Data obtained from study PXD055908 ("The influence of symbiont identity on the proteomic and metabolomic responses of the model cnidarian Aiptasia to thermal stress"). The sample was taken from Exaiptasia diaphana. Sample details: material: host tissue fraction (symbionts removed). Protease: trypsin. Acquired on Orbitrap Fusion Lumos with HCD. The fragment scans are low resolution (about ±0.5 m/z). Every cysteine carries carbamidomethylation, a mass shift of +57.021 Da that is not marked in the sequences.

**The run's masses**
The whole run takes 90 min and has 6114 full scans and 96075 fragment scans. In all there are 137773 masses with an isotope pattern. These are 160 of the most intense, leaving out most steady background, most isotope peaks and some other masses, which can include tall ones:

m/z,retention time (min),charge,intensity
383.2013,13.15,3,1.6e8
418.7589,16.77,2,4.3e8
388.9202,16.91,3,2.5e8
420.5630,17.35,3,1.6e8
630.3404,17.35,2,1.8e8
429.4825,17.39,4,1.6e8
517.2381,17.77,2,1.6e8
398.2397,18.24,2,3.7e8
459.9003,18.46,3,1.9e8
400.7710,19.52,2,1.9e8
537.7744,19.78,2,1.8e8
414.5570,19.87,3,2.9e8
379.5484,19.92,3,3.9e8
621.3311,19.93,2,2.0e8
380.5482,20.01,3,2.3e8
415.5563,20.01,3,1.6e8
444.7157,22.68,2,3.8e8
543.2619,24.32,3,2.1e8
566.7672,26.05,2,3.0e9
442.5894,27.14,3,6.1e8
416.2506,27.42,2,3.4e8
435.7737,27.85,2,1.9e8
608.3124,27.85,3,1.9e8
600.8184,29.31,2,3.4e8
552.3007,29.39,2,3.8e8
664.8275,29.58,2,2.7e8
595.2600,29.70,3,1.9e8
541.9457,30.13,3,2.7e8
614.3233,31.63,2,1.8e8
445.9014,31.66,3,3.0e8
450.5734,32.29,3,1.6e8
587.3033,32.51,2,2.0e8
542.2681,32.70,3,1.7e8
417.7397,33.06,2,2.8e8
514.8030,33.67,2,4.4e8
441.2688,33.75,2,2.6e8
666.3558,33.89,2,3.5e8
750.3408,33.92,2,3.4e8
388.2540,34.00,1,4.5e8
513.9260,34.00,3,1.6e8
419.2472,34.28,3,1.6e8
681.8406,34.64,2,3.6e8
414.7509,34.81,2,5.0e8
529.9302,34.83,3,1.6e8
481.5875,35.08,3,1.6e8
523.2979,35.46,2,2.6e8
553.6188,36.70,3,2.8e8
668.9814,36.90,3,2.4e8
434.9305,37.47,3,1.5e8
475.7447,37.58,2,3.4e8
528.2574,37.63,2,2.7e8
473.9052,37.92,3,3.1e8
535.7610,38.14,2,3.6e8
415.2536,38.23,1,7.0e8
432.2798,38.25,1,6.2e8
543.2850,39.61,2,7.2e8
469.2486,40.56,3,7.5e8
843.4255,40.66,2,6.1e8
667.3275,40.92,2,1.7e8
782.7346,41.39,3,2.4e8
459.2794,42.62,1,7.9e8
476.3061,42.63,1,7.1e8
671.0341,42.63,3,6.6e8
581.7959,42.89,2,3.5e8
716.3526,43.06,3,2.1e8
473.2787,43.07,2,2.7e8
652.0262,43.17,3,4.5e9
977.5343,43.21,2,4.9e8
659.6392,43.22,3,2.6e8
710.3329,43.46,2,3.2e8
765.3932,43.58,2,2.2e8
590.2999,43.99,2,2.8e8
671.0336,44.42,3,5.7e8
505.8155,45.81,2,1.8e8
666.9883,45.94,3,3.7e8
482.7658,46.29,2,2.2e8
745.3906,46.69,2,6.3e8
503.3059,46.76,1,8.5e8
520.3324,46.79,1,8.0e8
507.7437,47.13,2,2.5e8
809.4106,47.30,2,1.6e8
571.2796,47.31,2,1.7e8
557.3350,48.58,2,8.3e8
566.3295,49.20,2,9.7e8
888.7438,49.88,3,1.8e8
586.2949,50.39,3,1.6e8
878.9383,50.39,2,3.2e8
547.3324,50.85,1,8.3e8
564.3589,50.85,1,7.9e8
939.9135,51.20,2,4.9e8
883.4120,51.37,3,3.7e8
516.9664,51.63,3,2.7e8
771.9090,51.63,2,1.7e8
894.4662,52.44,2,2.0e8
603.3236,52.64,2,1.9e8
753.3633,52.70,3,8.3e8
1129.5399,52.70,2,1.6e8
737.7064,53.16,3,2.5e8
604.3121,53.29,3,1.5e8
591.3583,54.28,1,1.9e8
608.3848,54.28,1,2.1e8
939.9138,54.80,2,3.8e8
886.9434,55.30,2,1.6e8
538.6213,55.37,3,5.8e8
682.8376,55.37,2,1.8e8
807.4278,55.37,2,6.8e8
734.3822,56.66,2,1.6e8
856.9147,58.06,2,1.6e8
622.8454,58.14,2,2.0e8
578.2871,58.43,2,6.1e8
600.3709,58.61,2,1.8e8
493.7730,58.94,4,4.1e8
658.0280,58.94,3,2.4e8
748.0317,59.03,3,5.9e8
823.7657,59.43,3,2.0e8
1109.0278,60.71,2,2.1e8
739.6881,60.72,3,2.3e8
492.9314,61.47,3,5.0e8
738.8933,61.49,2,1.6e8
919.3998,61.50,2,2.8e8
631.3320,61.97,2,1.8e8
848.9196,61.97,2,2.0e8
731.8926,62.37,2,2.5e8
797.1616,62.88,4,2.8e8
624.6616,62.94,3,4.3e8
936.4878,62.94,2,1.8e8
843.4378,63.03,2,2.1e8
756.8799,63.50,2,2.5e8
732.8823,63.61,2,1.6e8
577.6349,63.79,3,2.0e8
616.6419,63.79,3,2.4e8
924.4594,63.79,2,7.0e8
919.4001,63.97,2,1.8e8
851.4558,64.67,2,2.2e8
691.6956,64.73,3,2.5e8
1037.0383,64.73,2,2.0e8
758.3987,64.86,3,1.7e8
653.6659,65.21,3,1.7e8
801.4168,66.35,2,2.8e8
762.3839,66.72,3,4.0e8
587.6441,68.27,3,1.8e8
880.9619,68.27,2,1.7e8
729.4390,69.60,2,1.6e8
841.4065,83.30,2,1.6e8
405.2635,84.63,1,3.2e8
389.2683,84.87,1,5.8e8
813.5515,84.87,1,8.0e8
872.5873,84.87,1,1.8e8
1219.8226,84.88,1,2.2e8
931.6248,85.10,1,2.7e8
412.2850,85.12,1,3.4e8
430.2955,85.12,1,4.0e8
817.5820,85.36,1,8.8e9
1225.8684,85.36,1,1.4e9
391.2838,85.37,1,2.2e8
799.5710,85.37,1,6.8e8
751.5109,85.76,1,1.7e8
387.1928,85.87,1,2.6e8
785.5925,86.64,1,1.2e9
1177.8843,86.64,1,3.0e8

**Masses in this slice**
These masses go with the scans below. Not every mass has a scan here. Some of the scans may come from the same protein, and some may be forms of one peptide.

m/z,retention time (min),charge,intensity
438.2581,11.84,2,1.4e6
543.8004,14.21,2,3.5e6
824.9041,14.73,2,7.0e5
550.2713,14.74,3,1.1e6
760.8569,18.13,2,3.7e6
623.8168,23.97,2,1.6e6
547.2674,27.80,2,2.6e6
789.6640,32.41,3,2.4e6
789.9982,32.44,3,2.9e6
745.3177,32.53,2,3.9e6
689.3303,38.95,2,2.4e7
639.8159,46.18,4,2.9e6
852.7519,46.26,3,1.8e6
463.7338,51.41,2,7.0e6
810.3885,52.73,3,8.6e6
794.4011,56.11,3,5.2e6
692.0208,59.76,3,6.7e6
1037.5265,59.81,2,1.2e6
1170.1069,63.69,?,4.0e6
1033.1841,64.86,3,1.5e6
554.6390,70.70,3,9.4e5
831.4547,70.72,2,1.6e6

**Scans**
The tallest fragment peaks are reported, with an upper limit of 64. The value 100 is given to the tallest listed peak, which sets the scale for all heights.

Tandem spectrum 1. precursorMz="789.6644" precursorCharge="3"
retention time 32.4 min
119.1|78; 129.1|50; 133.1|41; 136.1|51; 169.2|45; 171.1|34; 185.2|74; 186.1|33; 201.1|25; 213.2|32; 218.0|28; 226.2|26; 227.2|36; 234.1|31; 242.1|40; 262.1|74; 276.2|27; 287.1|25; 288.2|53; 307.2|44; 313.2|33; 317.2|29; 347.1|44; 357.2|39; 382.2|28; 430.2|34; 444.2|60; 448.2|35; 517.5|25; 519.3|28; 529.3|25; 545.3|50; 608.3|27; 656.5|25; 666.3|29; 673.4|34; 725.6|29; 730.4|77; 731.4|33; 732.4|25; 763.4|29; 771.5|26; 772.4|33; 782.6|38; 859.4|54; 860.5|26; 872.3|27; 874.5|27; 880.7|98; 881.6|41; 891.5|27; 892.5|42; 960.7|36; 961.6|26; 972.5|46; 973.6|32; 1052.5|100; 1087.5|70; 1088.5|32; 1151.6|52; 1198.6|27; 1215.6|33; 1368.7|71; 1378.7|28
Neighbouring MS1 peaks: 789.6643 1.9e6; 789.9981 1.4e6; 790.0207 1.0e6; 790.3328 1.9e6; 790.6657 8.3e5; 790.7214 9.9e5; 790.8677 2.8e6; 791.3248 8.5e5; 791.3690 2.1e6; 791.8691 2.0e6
Interpretation: TCADCPVGQYQDLEGQTHCK (confidence 0.99)
Peak labels: y1-H2O = 129.1 | immonium Y = 136.1 | a2 = 234.1 | b2 = 262.1 | y2 = 307.2 | b4-H2O or y7^2+ = 430.2 | y3 = 444.2 | b4 = 448.2 | y4 = 545.3 | b5 = 608.3 | y5 = 673.4 | y6 = 730.4 | y6 iso1 = 731.4 | y13^2+ = 782.6 | y7 = 859.4 | y7 iso1 = 860.5 | y15^2+ = 880.7 | y16^2+ = 960.7 | y8 = 972.5 | y8 iso1 = 973.6 | y9 = 1087.5 | y9 iso1 = 1088.5 | y10-NH3 = 1198.6 | y10 = 1215.6 | y11 = 1378.7

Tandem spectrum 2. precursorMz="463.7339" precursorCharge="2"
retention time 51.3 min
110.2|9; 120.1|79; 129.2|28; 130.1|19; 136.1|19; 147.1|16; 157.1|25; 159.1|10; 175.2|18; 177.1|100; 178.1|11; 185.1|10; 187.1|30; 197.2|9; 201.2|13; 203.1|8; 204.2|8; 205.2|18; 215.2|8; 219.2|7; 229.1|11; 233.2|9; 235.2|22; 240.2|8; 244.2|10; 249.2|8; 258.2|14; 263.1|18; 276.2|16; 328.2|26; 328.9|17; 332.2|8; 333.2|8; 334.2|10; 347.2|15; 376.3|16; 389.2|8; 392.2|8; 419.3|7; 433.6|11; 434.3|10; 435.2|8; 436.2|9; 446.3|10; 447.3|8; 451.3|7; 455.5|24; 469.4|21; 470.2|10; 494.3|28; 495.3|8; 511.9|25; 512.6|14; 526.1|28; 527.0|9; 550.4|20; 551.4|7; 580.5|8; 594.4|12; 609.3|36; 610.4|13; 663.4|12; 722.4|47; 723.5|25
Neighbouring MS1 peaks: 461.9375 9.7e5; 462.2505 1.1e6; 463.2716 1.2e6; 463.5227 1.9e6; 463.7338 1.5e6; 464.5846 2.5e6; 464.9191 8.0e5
Interpretation: GFLDFAEK (confidence 0.99)
Peak labels: immonium F = 120.1 | y1-H2O = 129.2 | y1 = 147.1 | a2 = 177.1 | b2-H2O = 187.1 | b2 = 205.2 | y2-H2O = 258.2 | y2 = 276.2 | y3 = 347.2 | y4 = 494.3 | y4 iso1 = 495.3 | y5 = 609.3 | y5 iso1 = 610.4 | y6 = 722.4 | y6 iso1 = 723.5

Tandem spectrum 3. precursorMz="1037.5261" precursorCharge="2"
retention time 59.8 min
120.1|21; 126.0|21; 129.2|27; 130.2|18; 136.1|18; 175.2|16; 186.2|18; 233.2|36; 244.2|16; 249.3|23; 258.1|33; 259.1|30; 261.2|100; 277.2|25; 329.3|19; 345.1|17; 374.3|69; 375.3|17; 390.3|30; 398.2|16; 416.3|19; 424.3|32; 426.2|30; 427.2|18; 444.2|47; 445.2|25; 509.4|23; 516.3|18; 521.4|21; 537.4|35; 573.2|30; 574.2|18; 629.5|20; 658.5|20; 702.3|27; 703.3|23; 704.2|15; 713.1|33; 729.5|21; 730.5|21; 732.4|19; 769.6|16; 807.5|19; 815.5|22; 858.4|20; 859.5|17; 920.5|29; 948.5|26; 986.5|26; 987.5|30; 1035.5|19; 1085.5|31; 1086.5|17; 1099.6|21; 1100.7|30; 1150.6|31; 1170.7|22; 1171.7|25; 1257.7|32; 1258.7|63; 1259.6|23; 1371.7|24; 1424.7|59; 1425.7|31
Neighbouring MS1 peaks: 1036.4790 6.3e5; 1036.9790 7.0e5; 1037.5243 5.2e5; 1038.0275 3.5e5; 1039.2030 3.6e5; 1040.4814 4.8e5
Interpretation: LFIYLPIEHSENIDDQK (confidence 0.99)
Peak labels: immonium F = 120.1 | y1-H2O = 129.2 | immonium Y = 136.1 | a2 = 233.2 | b2 = 261.2 | b3 = 374.3 | b3 iso1 = 375.3 | y3 = 390.3 | a4 = 509.4 | b4 = 537.4 | y12^2+ = 713.1 | b6-H2O = 729.5 | b6-NH3 = 730.5 | y6 = 732.4 | y13^2+ = 769.6 | y8 = 948.5 | y9 = 1085.5 | y9 iso1 = 1086.5 | y12 = 1424.7 | y12 iso1 = 1425.7

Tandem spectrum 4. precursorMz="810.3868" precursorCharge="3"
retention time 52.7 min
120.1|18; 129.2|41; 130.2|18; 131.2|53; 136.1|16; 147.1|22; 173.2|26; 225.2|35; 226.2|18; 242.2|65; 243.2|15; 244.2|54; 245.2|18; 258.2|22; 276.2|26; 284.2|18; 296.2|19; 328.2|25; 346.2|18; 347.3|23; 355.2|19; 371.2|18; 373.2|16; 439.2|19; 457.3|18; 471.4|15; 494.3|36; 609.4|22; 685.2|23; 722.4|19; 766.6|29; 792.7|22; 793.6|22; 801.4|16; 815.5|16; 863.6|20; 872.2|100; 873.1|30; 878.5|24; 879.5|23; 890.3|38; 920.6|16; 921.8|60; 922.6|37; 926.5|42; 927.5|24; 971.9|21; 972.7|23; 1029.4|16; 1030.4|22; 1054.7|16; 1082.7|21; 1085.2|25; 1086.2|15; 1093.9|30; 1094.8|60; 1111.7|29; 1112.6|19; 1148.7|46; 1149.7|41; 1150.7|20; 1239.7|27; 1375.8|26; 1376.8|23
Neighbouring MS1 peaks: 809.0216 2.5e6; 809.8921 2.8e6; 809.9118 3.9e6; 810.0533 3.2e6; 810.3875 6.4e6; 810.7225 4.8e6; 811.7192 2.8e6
Interpretation: LQEDTVGTSEEGAGKGFLDFAEK picked at isotope +1 (confidence 0.99)
Peak labels: immonium F = 120.1 | y1-H2O = 129.2 | y1 = 147.1 | b2-NH3 = 225.2 | b2 = 242.2 | y2-H2O = 258.2 | y2 = 276.2 | y3 = 347.3 | b3 = 371.2 | y4 = 494.3 | y5 = 609.4 | y13^2+ = 685.2 | y6 = 722.4 | y17^2+ = 872.2 | y18^2+ = 921.8 | y8 = 926.5 | y8 iso1 = 927.5 | y19^2+ = 971.9 | y20^2+ = 1029.4 | y9 = 1054.7 | y21-H2O^2+ = 1085.2 | y21^2+ = 1093.9 | y10 = 1111.7 | y10 iso1 = 1112.6 | y12 = 1239.7

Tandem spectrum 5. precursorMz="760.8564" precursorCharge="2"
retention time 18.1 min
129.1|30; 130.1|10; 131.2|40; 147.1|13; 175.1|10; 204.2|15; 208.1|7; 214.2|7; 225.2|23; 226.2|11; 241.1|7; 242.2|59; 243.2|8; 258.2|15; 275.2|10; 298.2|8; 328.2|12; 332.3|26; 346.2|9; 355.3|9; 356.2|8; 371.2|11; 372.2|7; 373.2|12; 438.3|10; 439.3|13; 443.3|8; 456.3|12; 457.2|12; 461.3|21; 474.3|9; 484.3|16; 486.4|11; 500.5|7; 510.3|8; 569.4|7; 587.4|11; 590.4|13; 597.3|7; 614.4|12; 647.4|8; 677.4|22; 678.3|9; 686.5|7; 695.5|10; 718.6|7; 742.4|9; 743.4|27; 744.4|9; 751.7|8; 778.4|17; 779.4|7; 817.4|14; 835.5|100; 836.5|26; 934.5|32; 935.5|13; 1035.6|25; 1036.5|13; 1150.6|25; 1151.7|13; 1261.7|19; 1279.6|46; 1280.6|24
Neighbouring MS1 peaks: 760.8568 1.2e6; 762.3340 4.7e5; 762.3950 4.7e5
Interpretation: LQEDTVGTSEEGAGK (confidence 0.99)
Peak labels: y1 = 147.1 | y2 = 204.2 | a2 = 214.2 | b2-NH3 = 225.2 | b2 = 242.2 | y3-NH3 = 258.2 | y3 = 275.2 | y4 = 332.3 | b3 = 371.2 | y5-H2O = 443.3 | y5 = 461.3 | b4 = 486.4 | b5-H2O = 569.4 | b5 = 587.4 | y6 = 590.4 | y7 = 677.4 | y7 iso1 = 678.3 | b6 = 686.5 | y14-H2O^2+ = 695.5 | b7 = 743.4 | b7 iso1 = 744.4 | y8 = 778.4 | y8 iso1 = 779.4 | y9-H2O = 817.4 | y9 = 835.5 | y9 iso1 = 836.5 | y10 = 934.5 | y10 iso1 = 935.5 | y11 = 1035.6 | y11 iso1 = 1036.5 | y12 = 1150.6 | y12 iso1 = 1151.7 | y13 = 1279.6 | y13 iso1 = 1280.6

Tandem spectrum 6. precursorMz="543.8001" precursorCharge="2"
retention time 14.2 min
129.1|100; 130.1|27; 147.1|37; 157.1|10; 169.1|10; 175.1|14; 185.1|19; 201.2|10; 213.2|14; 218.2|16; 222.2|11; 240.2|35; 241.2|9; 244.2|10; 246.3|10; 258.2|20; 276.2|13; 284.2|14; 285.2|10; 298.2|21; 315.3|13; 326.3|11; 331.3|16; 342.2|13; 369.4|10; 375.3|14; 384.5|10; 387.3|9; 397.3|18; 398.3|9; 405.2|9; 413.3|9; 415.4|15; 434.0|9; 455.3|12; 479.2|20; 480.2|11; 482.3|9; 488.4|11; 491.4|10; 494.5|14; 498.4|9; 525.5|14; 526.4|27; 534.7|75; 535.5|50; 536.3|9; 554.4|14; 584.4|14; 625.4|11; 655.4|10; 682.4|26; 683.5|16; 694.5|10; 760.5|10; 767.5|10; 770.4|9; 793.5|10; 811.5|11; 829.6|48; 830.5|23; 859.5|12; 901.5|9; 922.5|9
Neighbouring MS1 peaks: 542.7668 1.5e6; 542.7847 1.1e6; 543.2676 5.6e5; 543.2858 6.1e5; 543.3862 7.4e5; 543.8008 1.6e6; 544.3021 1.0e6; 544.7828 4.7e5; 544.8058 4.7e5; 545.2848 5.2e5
Interpretation: EKFGHLVEK (confidence 0.99)
Peak labels: y1-H2O = 129.1 | y1 = 147.1 | b2-H2O = 240.2 | b2 = 258.2 | y2 = 276.2 | y3 = 375.3 | b3-H2O = 387.3 | b3 = 405.2 | y7^2+ = 415.4 | y4 = 488.4 | precursor-H2O^2+ = 534.7 | y5 = 625.4 | y6 = 682.4 | b6-H2O = 694.5 | b7-H2O = 793.5 | b7 = 811.5 | y7 = 829.6 | y7 iso1 = 830.5 | b8-H2O = 922.5

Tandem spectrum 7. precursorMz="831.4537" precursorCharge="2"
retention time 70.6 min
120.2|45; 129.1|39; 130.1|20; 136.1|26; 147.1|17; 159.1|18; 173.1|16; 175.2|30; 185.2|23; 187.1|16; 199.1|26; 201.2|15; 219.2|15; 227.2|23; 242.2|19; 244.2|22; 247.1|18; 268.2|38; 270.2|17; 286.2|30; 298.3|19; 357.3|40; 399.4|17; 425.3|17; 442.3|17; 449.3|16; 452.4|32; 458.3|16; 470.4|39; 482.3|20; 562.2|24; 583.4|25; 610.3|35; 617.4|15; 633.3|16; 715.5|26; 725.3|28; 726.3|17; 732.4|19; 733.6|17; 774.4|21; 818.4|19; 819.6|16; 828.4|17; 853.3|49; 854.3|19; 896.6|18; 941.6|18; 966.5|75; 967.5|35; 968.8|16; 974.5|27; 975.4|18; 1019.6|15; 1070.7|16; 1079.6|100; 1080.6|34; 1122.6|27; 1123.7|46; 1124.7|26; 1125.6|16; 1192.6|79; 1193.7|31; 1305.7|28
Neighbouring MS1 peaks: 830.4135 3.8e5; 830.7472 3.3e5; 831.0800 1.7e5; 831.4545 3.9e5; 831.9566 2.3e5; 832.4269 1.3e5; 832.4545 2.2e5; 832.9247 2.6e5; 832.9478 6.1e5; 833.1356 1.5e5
Interpretation: ATLALIILQDQFCR (confidence 0.99)
Peak labels: immonium F = 120.2 | b2 = 173.1 | y1 = 175.2 | b3-H2O = 268.2 | b3 = 286.2 | b4 = 357.3 | a5 = 442.3 | b5-H2O = 452.4 | b5 = 470.4 | y3 = 482.3 | b6 = 583.4 | y4 = 610.3 | y5 = 725.3 | y5 iso1 = 726.3 | y6 = 853.3 | y6 iso1 = 854.3 | y7 = 966.5 | y7 iso1 = 967.5 | y8 = 1079.6 | y8 iso1 = 1080.6 | y9 = 1192.6 | y9 iso1 = 1193.7 | y10 = 1305.7

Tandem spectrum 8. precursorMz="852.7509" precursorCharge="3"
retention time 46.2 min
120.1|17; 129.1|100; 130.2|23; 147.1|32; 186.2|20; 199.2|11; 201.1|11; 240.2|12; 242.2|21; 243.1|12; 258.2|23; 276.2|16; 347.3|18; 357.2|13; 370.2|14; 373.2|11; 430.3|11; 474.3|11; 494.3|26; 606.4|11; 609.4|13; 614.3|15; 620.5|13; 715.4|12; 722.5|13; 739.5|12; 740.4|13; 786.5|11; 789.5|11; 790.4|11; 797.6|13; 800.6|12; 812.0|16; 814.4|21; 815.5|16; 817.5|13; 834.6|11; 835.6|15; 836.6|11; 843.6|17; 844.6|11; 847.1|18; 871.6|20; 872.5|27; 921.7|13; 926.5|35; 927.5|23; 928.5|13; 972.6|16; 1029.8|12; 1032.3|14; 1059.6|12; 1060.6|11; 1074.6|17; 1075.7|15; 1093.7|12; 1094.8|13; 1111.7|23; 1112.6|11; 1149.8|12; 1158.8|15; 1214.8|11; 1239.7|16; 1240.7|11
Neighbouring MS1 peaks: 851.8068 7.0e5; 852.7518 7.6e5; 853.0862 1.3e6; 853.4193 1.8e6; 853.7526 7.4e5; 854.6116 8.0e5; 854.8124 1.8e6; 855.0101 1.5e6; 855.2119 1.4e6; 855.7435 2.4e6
Against scan 2, the neutral mass is about 1629.78 Da heavier. The peaks in common include scan 2's y1, y2, y3, y4, y5 and y6.
Interpretation: KLQEDTVGTSEEGAGKGFLDFAEK (confidence 0.99)
Peak labels: immonium F = 120.1 | y1-H2O = 129.1 | y1 = 147.1 | b2 = 242.2 | y2-H2O = 258.2 | y2 = 276.2 | y3 = 347.3 | b3 = 370.2 | y4 = 494.3 | y5 = 609.4 | b5 = 614.3 | y12^2+ = 620.5 | b6 = 715.4 | y6 = 722.5 | a7 = 786.5 | b7 = 814.4 | y16^2+ = 843.6 | precursor-H2O^3+ = 847.1 | b8 = 871.6 | y18^2+ = 921.7 | y8 = 926.5 | y8 iso1 = 927.5 | b9 = 972.6 | y20^2+ = 1029.8 | b20^2+ = 1032.3 | b10 = 1059.6 | y10 = 1111.7 | y10 iso1 = 1112.6 | y23^2+ = 1214.8 | y12 = 1239.7 | y12 iso1 = 1240.7

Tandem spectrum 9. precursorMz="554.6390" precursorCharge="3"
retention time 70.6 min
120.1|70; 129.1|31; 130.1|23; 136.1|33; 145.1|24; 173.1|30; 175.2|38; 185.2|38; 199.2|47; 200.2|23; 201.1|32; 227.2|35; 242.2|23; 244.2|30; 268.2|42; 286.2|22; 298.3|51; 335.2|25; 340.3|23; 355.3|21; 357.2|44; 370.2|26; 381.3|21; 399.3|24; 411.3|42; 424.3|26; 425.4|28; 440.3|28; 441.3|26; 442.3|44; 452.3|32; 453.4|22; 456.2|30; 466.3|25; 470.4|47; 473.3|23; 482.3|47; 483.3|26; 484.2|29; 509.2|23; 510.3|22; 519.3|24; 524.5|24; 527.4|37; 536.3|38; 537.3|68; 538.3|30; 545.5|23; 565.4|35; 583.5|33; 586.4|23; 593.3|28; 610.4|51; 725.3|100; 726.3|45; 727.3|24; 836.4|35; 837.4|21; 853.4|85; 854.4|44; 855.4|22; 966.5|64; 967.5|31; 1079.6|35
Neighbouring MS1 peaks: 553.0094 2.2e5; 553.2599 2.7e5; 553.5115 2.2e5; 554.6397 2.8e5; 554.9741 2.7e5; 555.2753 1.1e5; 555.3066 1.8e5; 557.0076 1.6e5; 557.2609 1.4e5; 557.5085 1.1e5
The same neutral mass as scan 7, at another charge and at about the same time. Shared peaks include scan 7's b6, y1, y3, y4, y5, y6, y7 and y8.
Interpretation: ATLALIILQDQFCR (confidence 0.99)
Peak labels: immonium F = 120.1 | a2 = 145.1 | b2 = 173.1 | y1 = 175.2 | b3-H2O = 268.2 | b3 = 286.2 | y2 = 335.2 | b4 = 357.2 | b5-H2O = 452.3 | b5 = 470.4 | y3 = 482.3 | y7^2+ = 484.2 | b6-H2O = 565.4 | b6 = 583.5 | y4-NH3 = 593.3 | y4 = 610.4 | y5 = 725.3 | y5 iso1 = 726.3 | y6 = 853.4 | y6 iso1 = 854.4 | y7 = 966.5 | y7 iso1 = 967.5 | y8 = 1079.6

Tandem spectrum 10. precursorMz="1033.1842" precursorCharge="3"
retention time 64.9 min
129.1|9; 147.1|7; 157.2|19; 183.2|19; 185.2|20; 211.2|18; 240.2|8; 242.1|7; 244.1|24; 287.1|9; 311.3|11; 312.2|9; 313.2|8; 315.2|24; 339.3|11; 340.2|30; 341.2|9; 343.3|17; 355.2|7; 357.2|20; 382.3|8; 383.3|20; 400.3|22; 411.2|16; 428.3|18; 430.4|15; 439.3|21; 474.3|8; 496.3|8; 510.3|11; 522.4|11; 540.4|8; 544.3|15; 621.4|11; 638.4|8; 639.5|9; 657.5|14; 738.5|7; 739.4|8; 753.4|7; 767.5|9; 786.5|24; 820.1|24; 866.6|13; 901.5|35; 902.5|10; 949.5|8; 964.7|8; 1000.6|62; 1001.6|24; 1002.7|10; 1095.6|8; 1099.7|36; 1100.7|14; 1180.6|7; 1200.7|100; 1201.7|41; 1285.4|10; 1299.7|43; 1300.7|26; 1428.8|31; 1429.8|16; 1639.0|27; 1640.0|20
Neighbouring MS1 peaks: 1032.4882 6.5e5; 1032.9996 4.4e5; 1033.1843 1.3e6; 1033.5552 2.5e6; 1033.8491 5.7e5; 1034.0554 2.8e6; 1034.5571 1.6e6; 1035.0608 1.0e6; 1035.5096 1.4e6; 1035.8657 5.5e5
Interpretation: AIQQSPLANFVLCQVSQHQDCVVNNVK picked at isotope +1 (confidence 0.60) or none of these (confidence 0.40)
Peak labels: y1-H2O = 129.1 | y1 = 147.1 | a2 or b3^2+ = 157.2 | b2 = 185.2 | y5^2+ = 287.1 | y3-NH3 = 343.3 | y4 = 474.3 | b5-H2O = 510.3 | b7 = 738.5 | y16^2+ = 964.7 | y20^2+ = 1180.6 | y22^2+ = 1285.4

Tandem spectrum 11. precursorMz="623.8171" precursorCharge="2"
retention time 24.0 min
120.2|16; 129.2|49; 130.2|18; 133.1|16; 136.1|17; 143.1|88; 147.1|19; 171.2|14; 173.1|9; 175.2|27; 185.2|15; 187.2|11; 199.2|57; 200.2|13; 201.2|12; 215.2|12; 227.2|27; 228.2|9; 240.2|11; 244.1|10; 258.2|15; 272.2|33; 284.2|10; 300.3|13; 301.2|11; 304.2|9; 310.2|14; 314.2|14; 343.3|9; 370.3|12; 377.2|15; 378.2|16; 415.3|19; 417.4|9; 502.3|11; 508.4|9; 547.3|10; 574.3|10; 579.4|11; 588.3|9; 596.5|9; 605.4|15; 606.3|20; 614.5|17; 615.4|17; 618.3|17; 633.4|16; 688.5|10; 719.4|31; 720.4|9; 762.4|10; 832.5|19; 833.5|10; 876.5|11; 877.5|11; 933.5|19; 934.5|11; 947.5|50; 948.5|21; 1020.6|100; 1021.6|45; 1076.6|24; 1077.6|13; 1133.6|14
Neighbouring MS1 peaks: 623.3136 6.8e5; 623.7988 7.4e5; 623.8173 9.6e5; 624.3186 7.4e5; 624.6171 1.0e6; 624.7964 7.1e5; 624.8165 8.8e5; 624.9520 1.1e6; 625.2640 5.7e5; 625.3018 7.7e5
Interpretation: ILSGNESEIER (confidence 0.99)
Peak labels: y1 = 175.2 | a2 = 199.2 | b2 = 227.2 | y2 = 304.2 | b3 = 314.2 | a4 = 343.3 | y3 = 417.4 | b6-H2O = 596.5 | b6 = 614.5 | y5 = 633.4 | y6 = 762.4 | y7 = 876.5 | y8 = 933.5 | y8 iso1 = 934.5 | y9 = 1020.6 | y9 iso1 = 1021.6 | y10 = 1133.6

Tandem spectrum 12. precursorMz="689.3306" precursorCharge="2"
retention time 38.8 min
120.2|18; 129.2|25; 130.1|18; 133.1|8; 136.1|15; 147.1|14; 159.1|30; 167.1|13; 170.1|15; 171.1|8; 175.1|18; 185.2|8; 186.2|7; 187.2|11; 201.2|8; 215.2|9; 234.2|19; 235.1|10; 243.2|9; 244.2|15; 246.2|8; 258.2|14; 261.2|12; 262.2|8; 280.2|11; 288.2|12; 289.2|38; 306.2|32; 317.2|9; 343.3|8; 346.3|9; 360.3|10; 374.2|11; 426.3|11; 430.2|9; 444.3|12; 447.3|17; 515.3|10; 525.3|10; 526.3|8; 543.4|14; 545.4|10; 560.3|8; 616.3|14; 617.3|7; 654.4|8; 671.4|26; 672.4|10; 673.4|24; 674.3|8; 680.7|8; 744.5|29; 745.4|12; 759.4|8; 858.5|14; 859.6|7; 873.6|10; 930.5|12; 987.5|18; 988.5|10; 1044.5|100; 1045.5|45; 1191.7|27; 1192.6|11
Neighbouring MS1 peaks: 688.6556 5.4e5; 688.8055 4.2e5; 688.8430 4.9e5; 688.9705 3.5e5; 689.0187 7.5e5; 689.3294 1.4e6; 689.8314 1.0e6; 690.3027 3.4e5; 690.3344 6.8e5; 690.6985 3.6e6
Interpretation: WFGGGEAGAQEIR (confidence 0.99)
Peak labels: immonium F = 120.2 | y1 = 175.1 | y2 = 288.2 | a2 = 306.2 | b4-H2O = 430.2 | y4 = 545.4 | y5 or b6-H2O = 616.3 | y6 = 673.4 | y6 iso1 = 674.3 | y7 = 744.5 | y7 iso1 = 745.4 | y8 = 873.6 | y9 = 930.5 | y10 = 987.5 | y10 iso1 = 988.5 | y11 = 1044.5 | y11 iso1 = 1045.5 | y12 = 1191.7 | y12 iso1 = 1192.6

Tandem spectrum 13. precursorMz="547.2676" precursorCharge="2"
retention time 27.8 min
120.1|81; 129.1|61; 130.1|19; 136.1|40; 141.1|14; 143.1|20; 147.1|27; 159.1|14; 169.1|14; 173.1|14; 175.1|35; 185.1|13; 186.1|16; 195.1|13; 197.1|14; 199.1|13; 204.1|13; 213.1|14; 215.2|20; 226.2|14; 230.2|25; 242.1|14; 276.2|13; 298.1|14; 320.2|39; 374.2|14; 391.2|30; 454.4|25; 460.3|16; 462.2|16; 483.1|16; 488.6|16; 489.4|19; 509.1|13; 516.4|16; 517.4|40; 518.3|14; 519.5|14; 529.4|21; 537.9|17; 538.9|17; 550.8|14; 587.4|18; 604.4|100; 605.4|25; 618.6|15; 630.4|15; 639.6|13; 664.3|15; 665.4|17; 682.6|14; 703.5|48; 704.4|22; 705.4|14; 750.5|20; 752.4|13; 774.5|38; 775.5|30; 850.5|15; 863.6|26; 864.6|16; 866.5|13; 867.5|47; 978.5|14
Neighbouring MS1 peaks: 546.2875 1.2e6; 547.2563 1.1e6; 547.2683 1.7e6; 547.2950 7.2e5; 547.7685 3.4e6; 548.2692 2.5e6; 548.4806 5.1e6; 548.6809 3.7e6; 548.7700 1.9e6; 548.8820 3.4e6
Interpretation: DGFAVSGPSTR (confidence 0.99)
Peak labels: immonium F = 120.1 | b2 = 173.1 | y1 = 175.1 | y2 = 276.2 | b3 = 320.2 | b4 = 391.2 | y4 = 460.3 | y5 = 517.4 | y5 iso1 = 518.3 | y6 = 604.4 | y6 iso1 = 605.4 | y7 = 703.5 | y7 iso1 = 704.4 | y8 = 774.5 | y10 = 978.5

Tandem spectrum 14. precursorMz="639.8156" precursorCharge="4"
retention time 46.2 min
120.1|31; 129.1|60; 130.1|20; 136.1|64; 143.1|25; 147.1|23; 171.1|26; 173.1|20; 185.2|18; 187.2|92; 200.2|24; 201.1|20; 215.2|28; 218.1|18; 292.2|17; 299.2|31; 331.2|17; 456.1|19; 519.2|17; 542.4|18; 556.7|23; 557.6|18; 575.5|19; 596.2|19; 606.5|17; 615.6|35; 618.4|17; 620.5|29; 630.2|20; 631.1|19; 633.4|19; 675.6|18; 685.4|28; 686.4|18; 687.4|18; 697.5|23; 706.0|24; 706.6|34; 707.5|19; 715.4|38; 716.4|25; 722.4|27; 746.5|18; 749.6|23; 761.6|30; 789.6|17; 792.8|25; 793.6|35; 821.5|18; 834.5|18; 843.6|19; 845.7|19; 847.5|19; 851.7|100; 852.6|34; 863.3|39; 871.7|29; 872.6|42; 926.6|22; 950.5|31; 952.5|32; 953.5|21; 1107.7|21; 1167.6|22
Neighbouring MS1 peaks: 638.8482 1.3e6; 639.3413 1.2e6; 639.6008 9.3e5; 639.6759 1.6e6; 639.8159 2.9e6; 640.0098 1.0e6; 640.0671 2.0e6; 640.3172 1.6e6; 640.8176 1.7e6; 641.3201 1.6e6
Same neutral mass as scan 8, in a different charge state and at about the same time. Recurring here: that scan's b6, y1, y6, y8, y12^2+ and y16^2+.
Interpretation: KLQEDTVGTSEEGAGKGFLDFAEK (confidence 0.95)
Peak labels: immonium F = 120.1 | y1-H2O = 129.1 | y1 = 147.1 | y12^2+ = 620.5 | b6-H2O = 697.5 | b6 = 715.4 | y6 = 722.4 | y14^2+ = 749.6 | y16^2+ = 843.6 | y8 = 926.6

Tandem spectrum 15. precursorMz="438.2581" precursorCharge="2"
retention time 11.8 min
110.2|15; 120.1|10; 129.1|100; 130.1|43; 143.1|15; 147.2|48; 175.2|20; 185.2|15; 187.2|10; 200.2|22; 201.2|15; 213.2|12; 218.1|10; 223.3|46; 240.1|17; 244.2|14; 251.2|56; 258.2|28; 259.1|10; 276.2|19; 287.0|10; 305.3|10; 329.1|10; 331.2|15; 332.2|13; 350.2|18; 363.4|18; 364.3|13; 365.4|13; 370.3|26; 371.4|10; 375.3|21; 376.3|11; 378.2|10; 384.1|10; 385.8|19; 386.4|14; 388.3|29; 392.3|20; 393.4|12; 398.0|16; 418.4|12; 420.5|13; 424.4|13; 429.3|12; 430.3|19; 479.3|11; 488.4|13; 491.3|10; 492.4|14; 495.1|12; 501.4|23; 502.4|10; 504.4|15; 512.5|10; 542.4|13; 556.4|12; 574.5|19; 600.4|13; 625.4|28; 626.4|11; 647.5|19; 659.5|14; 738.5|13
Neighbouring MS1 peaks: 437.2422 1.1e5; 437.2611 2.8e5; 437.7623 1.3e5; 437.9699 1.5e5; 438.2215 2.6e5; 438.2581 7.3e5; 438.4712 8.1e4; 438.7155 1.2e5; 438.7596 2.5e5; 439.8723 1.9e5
Interpretation: HLHIVEK (confidence 0.99)
Peak labels: y1-H2O = 129.1 | y1 = 147.2 | a2 = 223.3 | b2 = 251.2 | y2-H2O = 258.2 | y2 = 276.2 | y3 = 375.3 | b3 = 388.3 | precursor-H2O^2+ = 429.3 | y4 = 488.4 | b4 = 501.4 | b4 iso1 = 502.4 | b5 = 600.4 | y5 = 625.4 | y5 iso1 = 626.4 | y6 = 738.5

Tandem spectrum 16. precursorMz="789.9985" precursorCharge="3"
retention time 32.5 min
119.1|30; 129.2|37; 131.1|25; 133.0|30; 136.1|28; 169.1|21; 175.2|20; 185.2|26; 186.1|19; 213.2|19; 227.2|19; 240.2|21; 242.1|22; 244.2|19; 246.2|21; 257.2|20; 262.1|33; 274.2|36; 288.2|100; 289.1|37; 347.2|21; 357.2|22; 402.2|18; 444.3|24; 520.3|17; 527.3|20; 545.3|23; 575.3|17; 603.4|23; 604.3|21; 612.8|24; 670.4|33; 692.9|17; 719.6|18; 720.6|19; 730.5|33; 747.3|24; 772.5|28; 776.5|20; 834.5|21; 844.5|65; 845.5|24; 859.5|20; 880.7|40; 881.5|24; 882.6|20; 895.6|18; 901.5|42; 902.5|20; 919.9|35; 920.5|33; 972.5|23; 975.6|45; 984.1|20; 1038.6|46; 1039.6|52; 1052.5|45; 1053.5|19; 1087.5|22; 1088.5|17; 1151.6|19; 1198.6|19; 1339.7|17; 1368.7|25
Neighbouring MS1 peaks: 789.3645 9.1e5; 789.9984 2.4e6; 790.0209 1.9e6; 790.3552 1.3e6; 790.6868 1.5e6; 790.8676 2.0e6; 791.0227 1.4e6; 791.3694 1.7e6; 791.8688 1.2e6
Interpretation: TCADCPVGQYQDLEGQTHCK picked at isotope +1 (confidence 0.90)
Peak labels: y1-H2O = 129.2 | immonium Y = 136.1 | b2 = 262.1 | y3 = 444.3 | y4-H2O = 527.3 | y4 = 545.3 | y6 = 730.5 | y7 = 859.5 | y15^2+ = 880.7 | y8 = 972.5 | y9 = 1087.5 | y9 iso1 = 1088.5

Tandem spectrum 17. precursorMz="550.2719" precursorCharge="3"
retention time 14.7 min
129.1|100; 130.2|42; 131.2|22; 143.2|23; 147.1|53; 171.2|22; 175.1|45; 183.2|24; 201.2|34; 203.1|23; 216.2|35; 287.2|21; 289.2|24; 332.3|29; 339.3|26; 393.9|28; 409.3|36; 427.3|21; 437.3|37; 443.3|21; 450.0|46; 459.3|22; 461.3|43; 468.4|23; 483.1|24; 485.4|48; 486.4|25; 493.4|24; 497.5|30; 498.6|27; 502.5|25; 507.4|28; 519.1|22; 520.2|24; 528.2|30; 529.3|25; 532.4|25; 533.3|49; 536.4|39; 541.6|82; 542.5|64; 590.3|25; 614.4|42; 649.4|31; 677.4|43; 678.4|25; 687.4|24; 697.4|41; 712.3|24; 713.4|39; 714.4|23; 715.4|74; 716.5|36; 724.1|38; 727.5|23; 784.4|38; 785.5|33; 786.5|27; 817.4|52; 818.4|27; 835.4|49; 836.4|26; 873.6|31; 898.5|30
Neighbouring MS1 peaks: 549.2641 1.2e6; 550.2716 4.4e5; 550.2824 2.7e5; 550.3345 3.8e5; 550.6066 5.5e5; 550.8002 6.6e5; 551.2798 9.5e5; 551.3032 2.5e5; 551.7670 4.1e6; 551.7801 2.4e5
Against scan 5, the neutral mass is about 128.10 Da heavier. Recurring here: that scan's y1, y4, y5, y6, y7 and y9. Shifted by that mass: that scan's b4 to 614.4 (b5 here), b5 to 715.4 (b6 here).
Interpretation: KLQEDTVGTSEEGAGK (confidence 0.99)
Peak labels: y1-H2O = 129.1 | y1 = 147.1 | y4 = 332.3 | y7^2+ = 339.3 | b8-H2O^2+ = 427.3 | y5-H2O = 443.3 | y5 = 461.3 | y6 = 590.3 | b5 = 614.4 | y7 = 677.4 | y7 iso1 = 678.4 | a6 = 687.4 | b6-H2O = 697.4 | b6 = 715.4 | b6 iso1 = 716.5 | y9 = 835.4 | y9 iso1 = 836.4

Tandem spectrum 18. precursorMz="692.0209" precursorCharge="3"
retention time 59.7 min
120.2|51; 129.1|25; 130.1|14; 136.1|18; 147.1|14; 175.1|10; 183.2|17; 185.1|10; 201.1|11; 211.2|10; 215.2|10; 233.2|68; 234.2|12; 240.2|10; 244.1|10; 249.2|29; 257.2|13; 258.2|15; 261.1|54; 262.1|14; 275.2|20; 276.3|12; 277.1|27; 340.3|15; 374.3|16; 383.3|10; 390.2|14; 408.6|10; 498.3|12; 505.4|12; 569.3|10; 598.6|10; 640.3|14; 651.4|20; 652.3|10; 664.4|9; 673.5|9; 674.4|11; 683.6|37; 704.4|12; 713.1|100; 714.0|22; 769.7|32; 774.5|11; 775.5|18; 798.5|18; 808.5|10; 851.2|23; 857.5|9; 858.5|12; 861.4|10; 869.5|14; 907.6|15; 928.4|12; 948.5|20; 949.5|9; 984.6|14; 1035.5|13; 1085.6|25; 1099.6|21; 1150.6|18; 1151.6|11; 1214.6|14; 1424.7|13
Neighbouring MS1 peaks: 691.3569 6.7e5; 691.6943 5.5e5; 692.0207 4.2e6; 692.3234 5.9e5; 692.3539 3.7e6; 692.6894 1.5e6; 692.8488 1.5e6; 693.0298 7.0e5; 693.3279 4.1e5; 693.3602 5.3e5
The same neutral mass as scan 3, in a different charge state and at about the same time. Recurring here: scan 3's b2, b3, y3, y8, y9, y12, y12^2+ and y13^2+.
Interpretation: LFIYLPIEHSENIDDQK (confidence 0.99)
Peak labels: immonium F = 120.2 | y1-H2O = 129.1 | immonium Y = 136.1 | y1 = 147.1 | a2 = 233.2 | y2-NH3 = 258.2 | b2 = 261.1 | y2 = 275.2 | b3 = 374.3 | y3 = 390.2 | y4 = 505.4 | y11^2+ = 664.4 | y12^2+ = 713.1 | y13^2+ = 769.7 | y14^2+ = 851.2 | y7 = 861.4 | y15^2+ = 907.6 | y8 = 948.5 | y8 iso1 = 949.5 | y9 = 1085.6 | y10 = 1214.6 | y12 = 1424.7

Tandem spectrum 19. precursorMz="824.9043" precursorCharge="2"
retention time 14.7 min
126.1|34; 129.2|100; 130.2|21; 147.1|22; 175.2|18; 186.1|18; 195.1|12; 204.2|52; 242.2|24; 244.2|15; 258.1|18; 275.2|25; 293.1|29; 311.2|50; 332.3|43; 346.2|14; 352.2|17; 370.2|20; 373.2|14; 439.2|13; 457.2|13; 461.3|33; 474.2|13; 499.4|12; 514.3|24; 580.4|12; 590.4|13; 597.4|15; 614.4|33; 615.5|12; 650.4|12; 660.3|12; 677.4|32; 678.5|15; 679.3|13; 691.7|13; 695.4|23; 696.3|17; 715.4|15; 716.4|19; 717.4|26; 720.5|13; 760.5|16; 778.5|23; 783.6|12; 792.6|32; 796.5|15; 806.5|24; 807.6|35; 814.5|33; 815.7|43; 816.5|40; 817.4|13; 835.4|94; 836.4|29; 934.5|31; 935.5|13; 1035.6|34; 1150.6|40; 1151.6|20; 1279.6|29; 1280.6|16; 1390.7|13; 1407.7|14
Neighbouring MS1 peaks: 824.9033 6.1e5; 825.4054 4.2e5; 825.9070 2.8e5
Same neutral mass as scan 17, at another charge and at about the same time. Shared peaks include scan 17's b5, b6, y1, y4, y5, y6, y7 and y9.
Interpretation: KLQEDTVGTSEEGAGK (confidence 0.99)
Peak labels: y1-H2O = 129.2 | y1 = 147.1 | y2-H2O = 186.1 | y2 = 204.2 | b2 = 242.2 | y3-NH3 = 258.1 | y3 = 275.2 | y4 = 332.3 | b3-H2O = 352.2 | b3 = 370.2 | y5 = 461.3 | b4 = 499.4 | y6 = 590.4 | b5-NH3 = 597.4 | b5 = 614.4 | b5 iso1 = 615.5 | y7-NH3 = 660.3 | y7 = 677.4 | y7 iso1 = 678.5 | b6 = 715.4 | y8 = 778.5 | b7-H2O = 796.5 | b7 = 814.5 | precursor-H2O^2+ = 815.7 | y9 = 835.4 | y9 iso1 = 836.4 | y10 = 934.5 | y10 iso1 = 935.5 | y11 = 1035.6 | y12 = 1150.6 | y12 iso1 = 1151.6 | y13 = 1279.6 | y13 iso1 = 1280.6 | y14 = 1407.7

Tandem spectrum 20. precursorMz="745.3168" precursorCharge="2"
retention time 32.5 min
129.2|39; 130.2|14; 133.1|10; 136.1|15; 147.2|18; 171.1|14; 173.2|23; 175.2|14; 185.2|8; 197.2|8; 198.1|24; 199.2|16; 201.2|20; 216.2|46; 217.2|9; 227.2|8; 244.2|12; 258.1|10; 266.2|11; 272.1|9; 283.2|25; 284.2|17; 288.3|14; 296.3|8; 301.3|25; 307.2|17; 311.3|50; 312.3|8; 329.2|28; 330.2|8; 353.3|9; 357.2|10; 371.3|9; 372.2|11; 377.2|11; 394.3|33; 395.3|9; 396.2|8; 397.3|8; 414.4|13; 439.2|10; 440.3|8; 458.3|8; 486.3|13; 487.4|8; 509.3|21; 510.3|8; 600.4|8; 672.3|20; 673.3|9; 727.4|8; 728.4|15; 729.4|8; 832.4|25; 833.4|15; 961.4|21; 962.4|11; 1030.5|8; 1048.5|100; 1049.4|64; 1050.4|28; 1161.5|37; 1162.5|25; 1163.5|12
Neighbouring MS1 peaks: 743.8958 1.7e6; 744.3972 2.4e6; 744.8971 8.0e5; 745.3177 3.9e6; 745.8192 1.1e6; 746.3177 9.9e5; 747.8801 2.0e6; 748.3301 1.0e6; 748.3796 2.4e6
Interpretation: GASLISECYDSCK (confidence 0.99)
Peak labels: b2 or y1-H2O = 129.2 | immonium Y = 136.1 | y1 = 147.2 | b3-H2O = 198.1 | b3 = 216.2 | a4 = 301.3 | y2 = 307.2 | b4-H2O = 311.3 | b4 = 329.2 | y3-NH3 = 377.2 | y3 = 394.3 | y3 iso1 = 395.3 | a5 = 414.4 | y4 = 509.3 | y4 iso1 = 510.3 | y5 = 672.3 | y5 iso1 = 673.3 | y6 = 832.4 | y6 iso1 = 833.4 | y7 = 961.4 | y7 iso1 = 962.4 | y8-H2O = 1030.5 | y8 = 1048.5 | y8 iso1 = 1049.4 | y9 = 1161.5 | y9 iso1 = 1162.5

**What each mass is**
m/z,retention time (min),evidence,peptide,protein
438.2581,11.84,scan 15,HLHIVEK,DUF924-domain-containing protein (A0A913Y268)
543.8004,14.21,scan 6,EKFGHLVEK,DUF924-domain-containing protein (A0A913Y268)
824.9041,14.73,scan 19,KLQEDTVGTSEEGAGK,DUF924-domain-containing protein (A0A913Y268)
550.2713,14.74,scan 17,KLQEDTVGTSEEGAGK,DUF924-domain-containing protein (A0A913Y268)
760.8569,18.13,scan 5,LQEDTVGTSEEGAGK,DUF924-domain-containing protein (A0A913Y268)
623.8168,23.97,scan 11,ILSGNESEIER,Uncharacterized protein (A0A913X4C3)
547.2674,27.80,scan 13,DGFAVSGPSTR,Uncharacterized protein (A0A913X4C3)
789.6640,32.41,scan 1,TCADCPVGQYQDLEGQTHCK,Uncharacterized protein (A0A913X4C3)
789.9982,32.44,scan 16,TCADCPVGQYQDLEGQTHCK picked at isotope +1,Uncharacterized protein (A0A913X4C3)
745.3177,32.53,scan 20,GASLISECYDSCK,Uncharacterized protein (A0A913X4C3)
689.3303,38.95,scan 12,WFGGGEAGAQEIR,DUF924-domain-containing protein (A0A913Y268)
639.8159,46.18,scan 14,KLQEDTVGTSEEGAGKGFLDFAEK,DUF924-domain-containing protein (A0A913Y268)
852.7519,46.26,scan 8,KLQEDTVGTSEEGAGKGFLDFAEK,DUF924-domain-containing protein (A0A913Y268)
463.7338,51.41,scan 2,GFLDFAEK,DUF924-domain-containing protein (A0A913Y268)
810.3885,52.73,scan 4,LQEDTVGTSEEGAGKGFLDFAEK picked at isotope +1,DUF924-domain-containing protein (A0A913Y268)
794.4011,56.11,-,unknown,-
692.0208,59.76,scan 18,LFIYLPIEHSENIDDQK,DUF924-domain-containing protein (A0A913Y268)
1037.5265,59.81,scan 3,LFIYLPIEHSENIDDQK,DUF924-domain-containing protein (A0A913Y268)
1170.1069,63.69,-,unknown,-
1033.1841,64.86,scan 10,AIQQSPLANFVLCQVSQHQDCVVNNVK picked at isotope +1 (uncertain),"Uncharacterized protein (A0A913X4C3), if the peptide is right"
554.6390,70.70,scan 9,ATLALIILQDQFCR,DUF924-domain-containing protein (A0A913Y268)
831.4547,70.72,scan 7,ATLALIILQDQFCR,DUF924-domain-containing protein (A0A913Y268)

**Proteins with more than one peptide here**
- Scans 1, 11, 13, 16 and 20: 4 peptides of Uncharacterized protein (A0A913X4C3). These scans cover residues 258-268, 682-692, 710-729 and 741-753 of its 806 residues. Scan 10 may belong here too.
- Scans 2, 3, 4, 5, 6, 7, 8, 9, 12, 14, 15, 17, 18 and 19: 10 peptides of DUF924-domain-containing protein (A0A913Y268). These scans cover residues 25-46, 61-74, 114-130 and 138-168 of its 200 residues.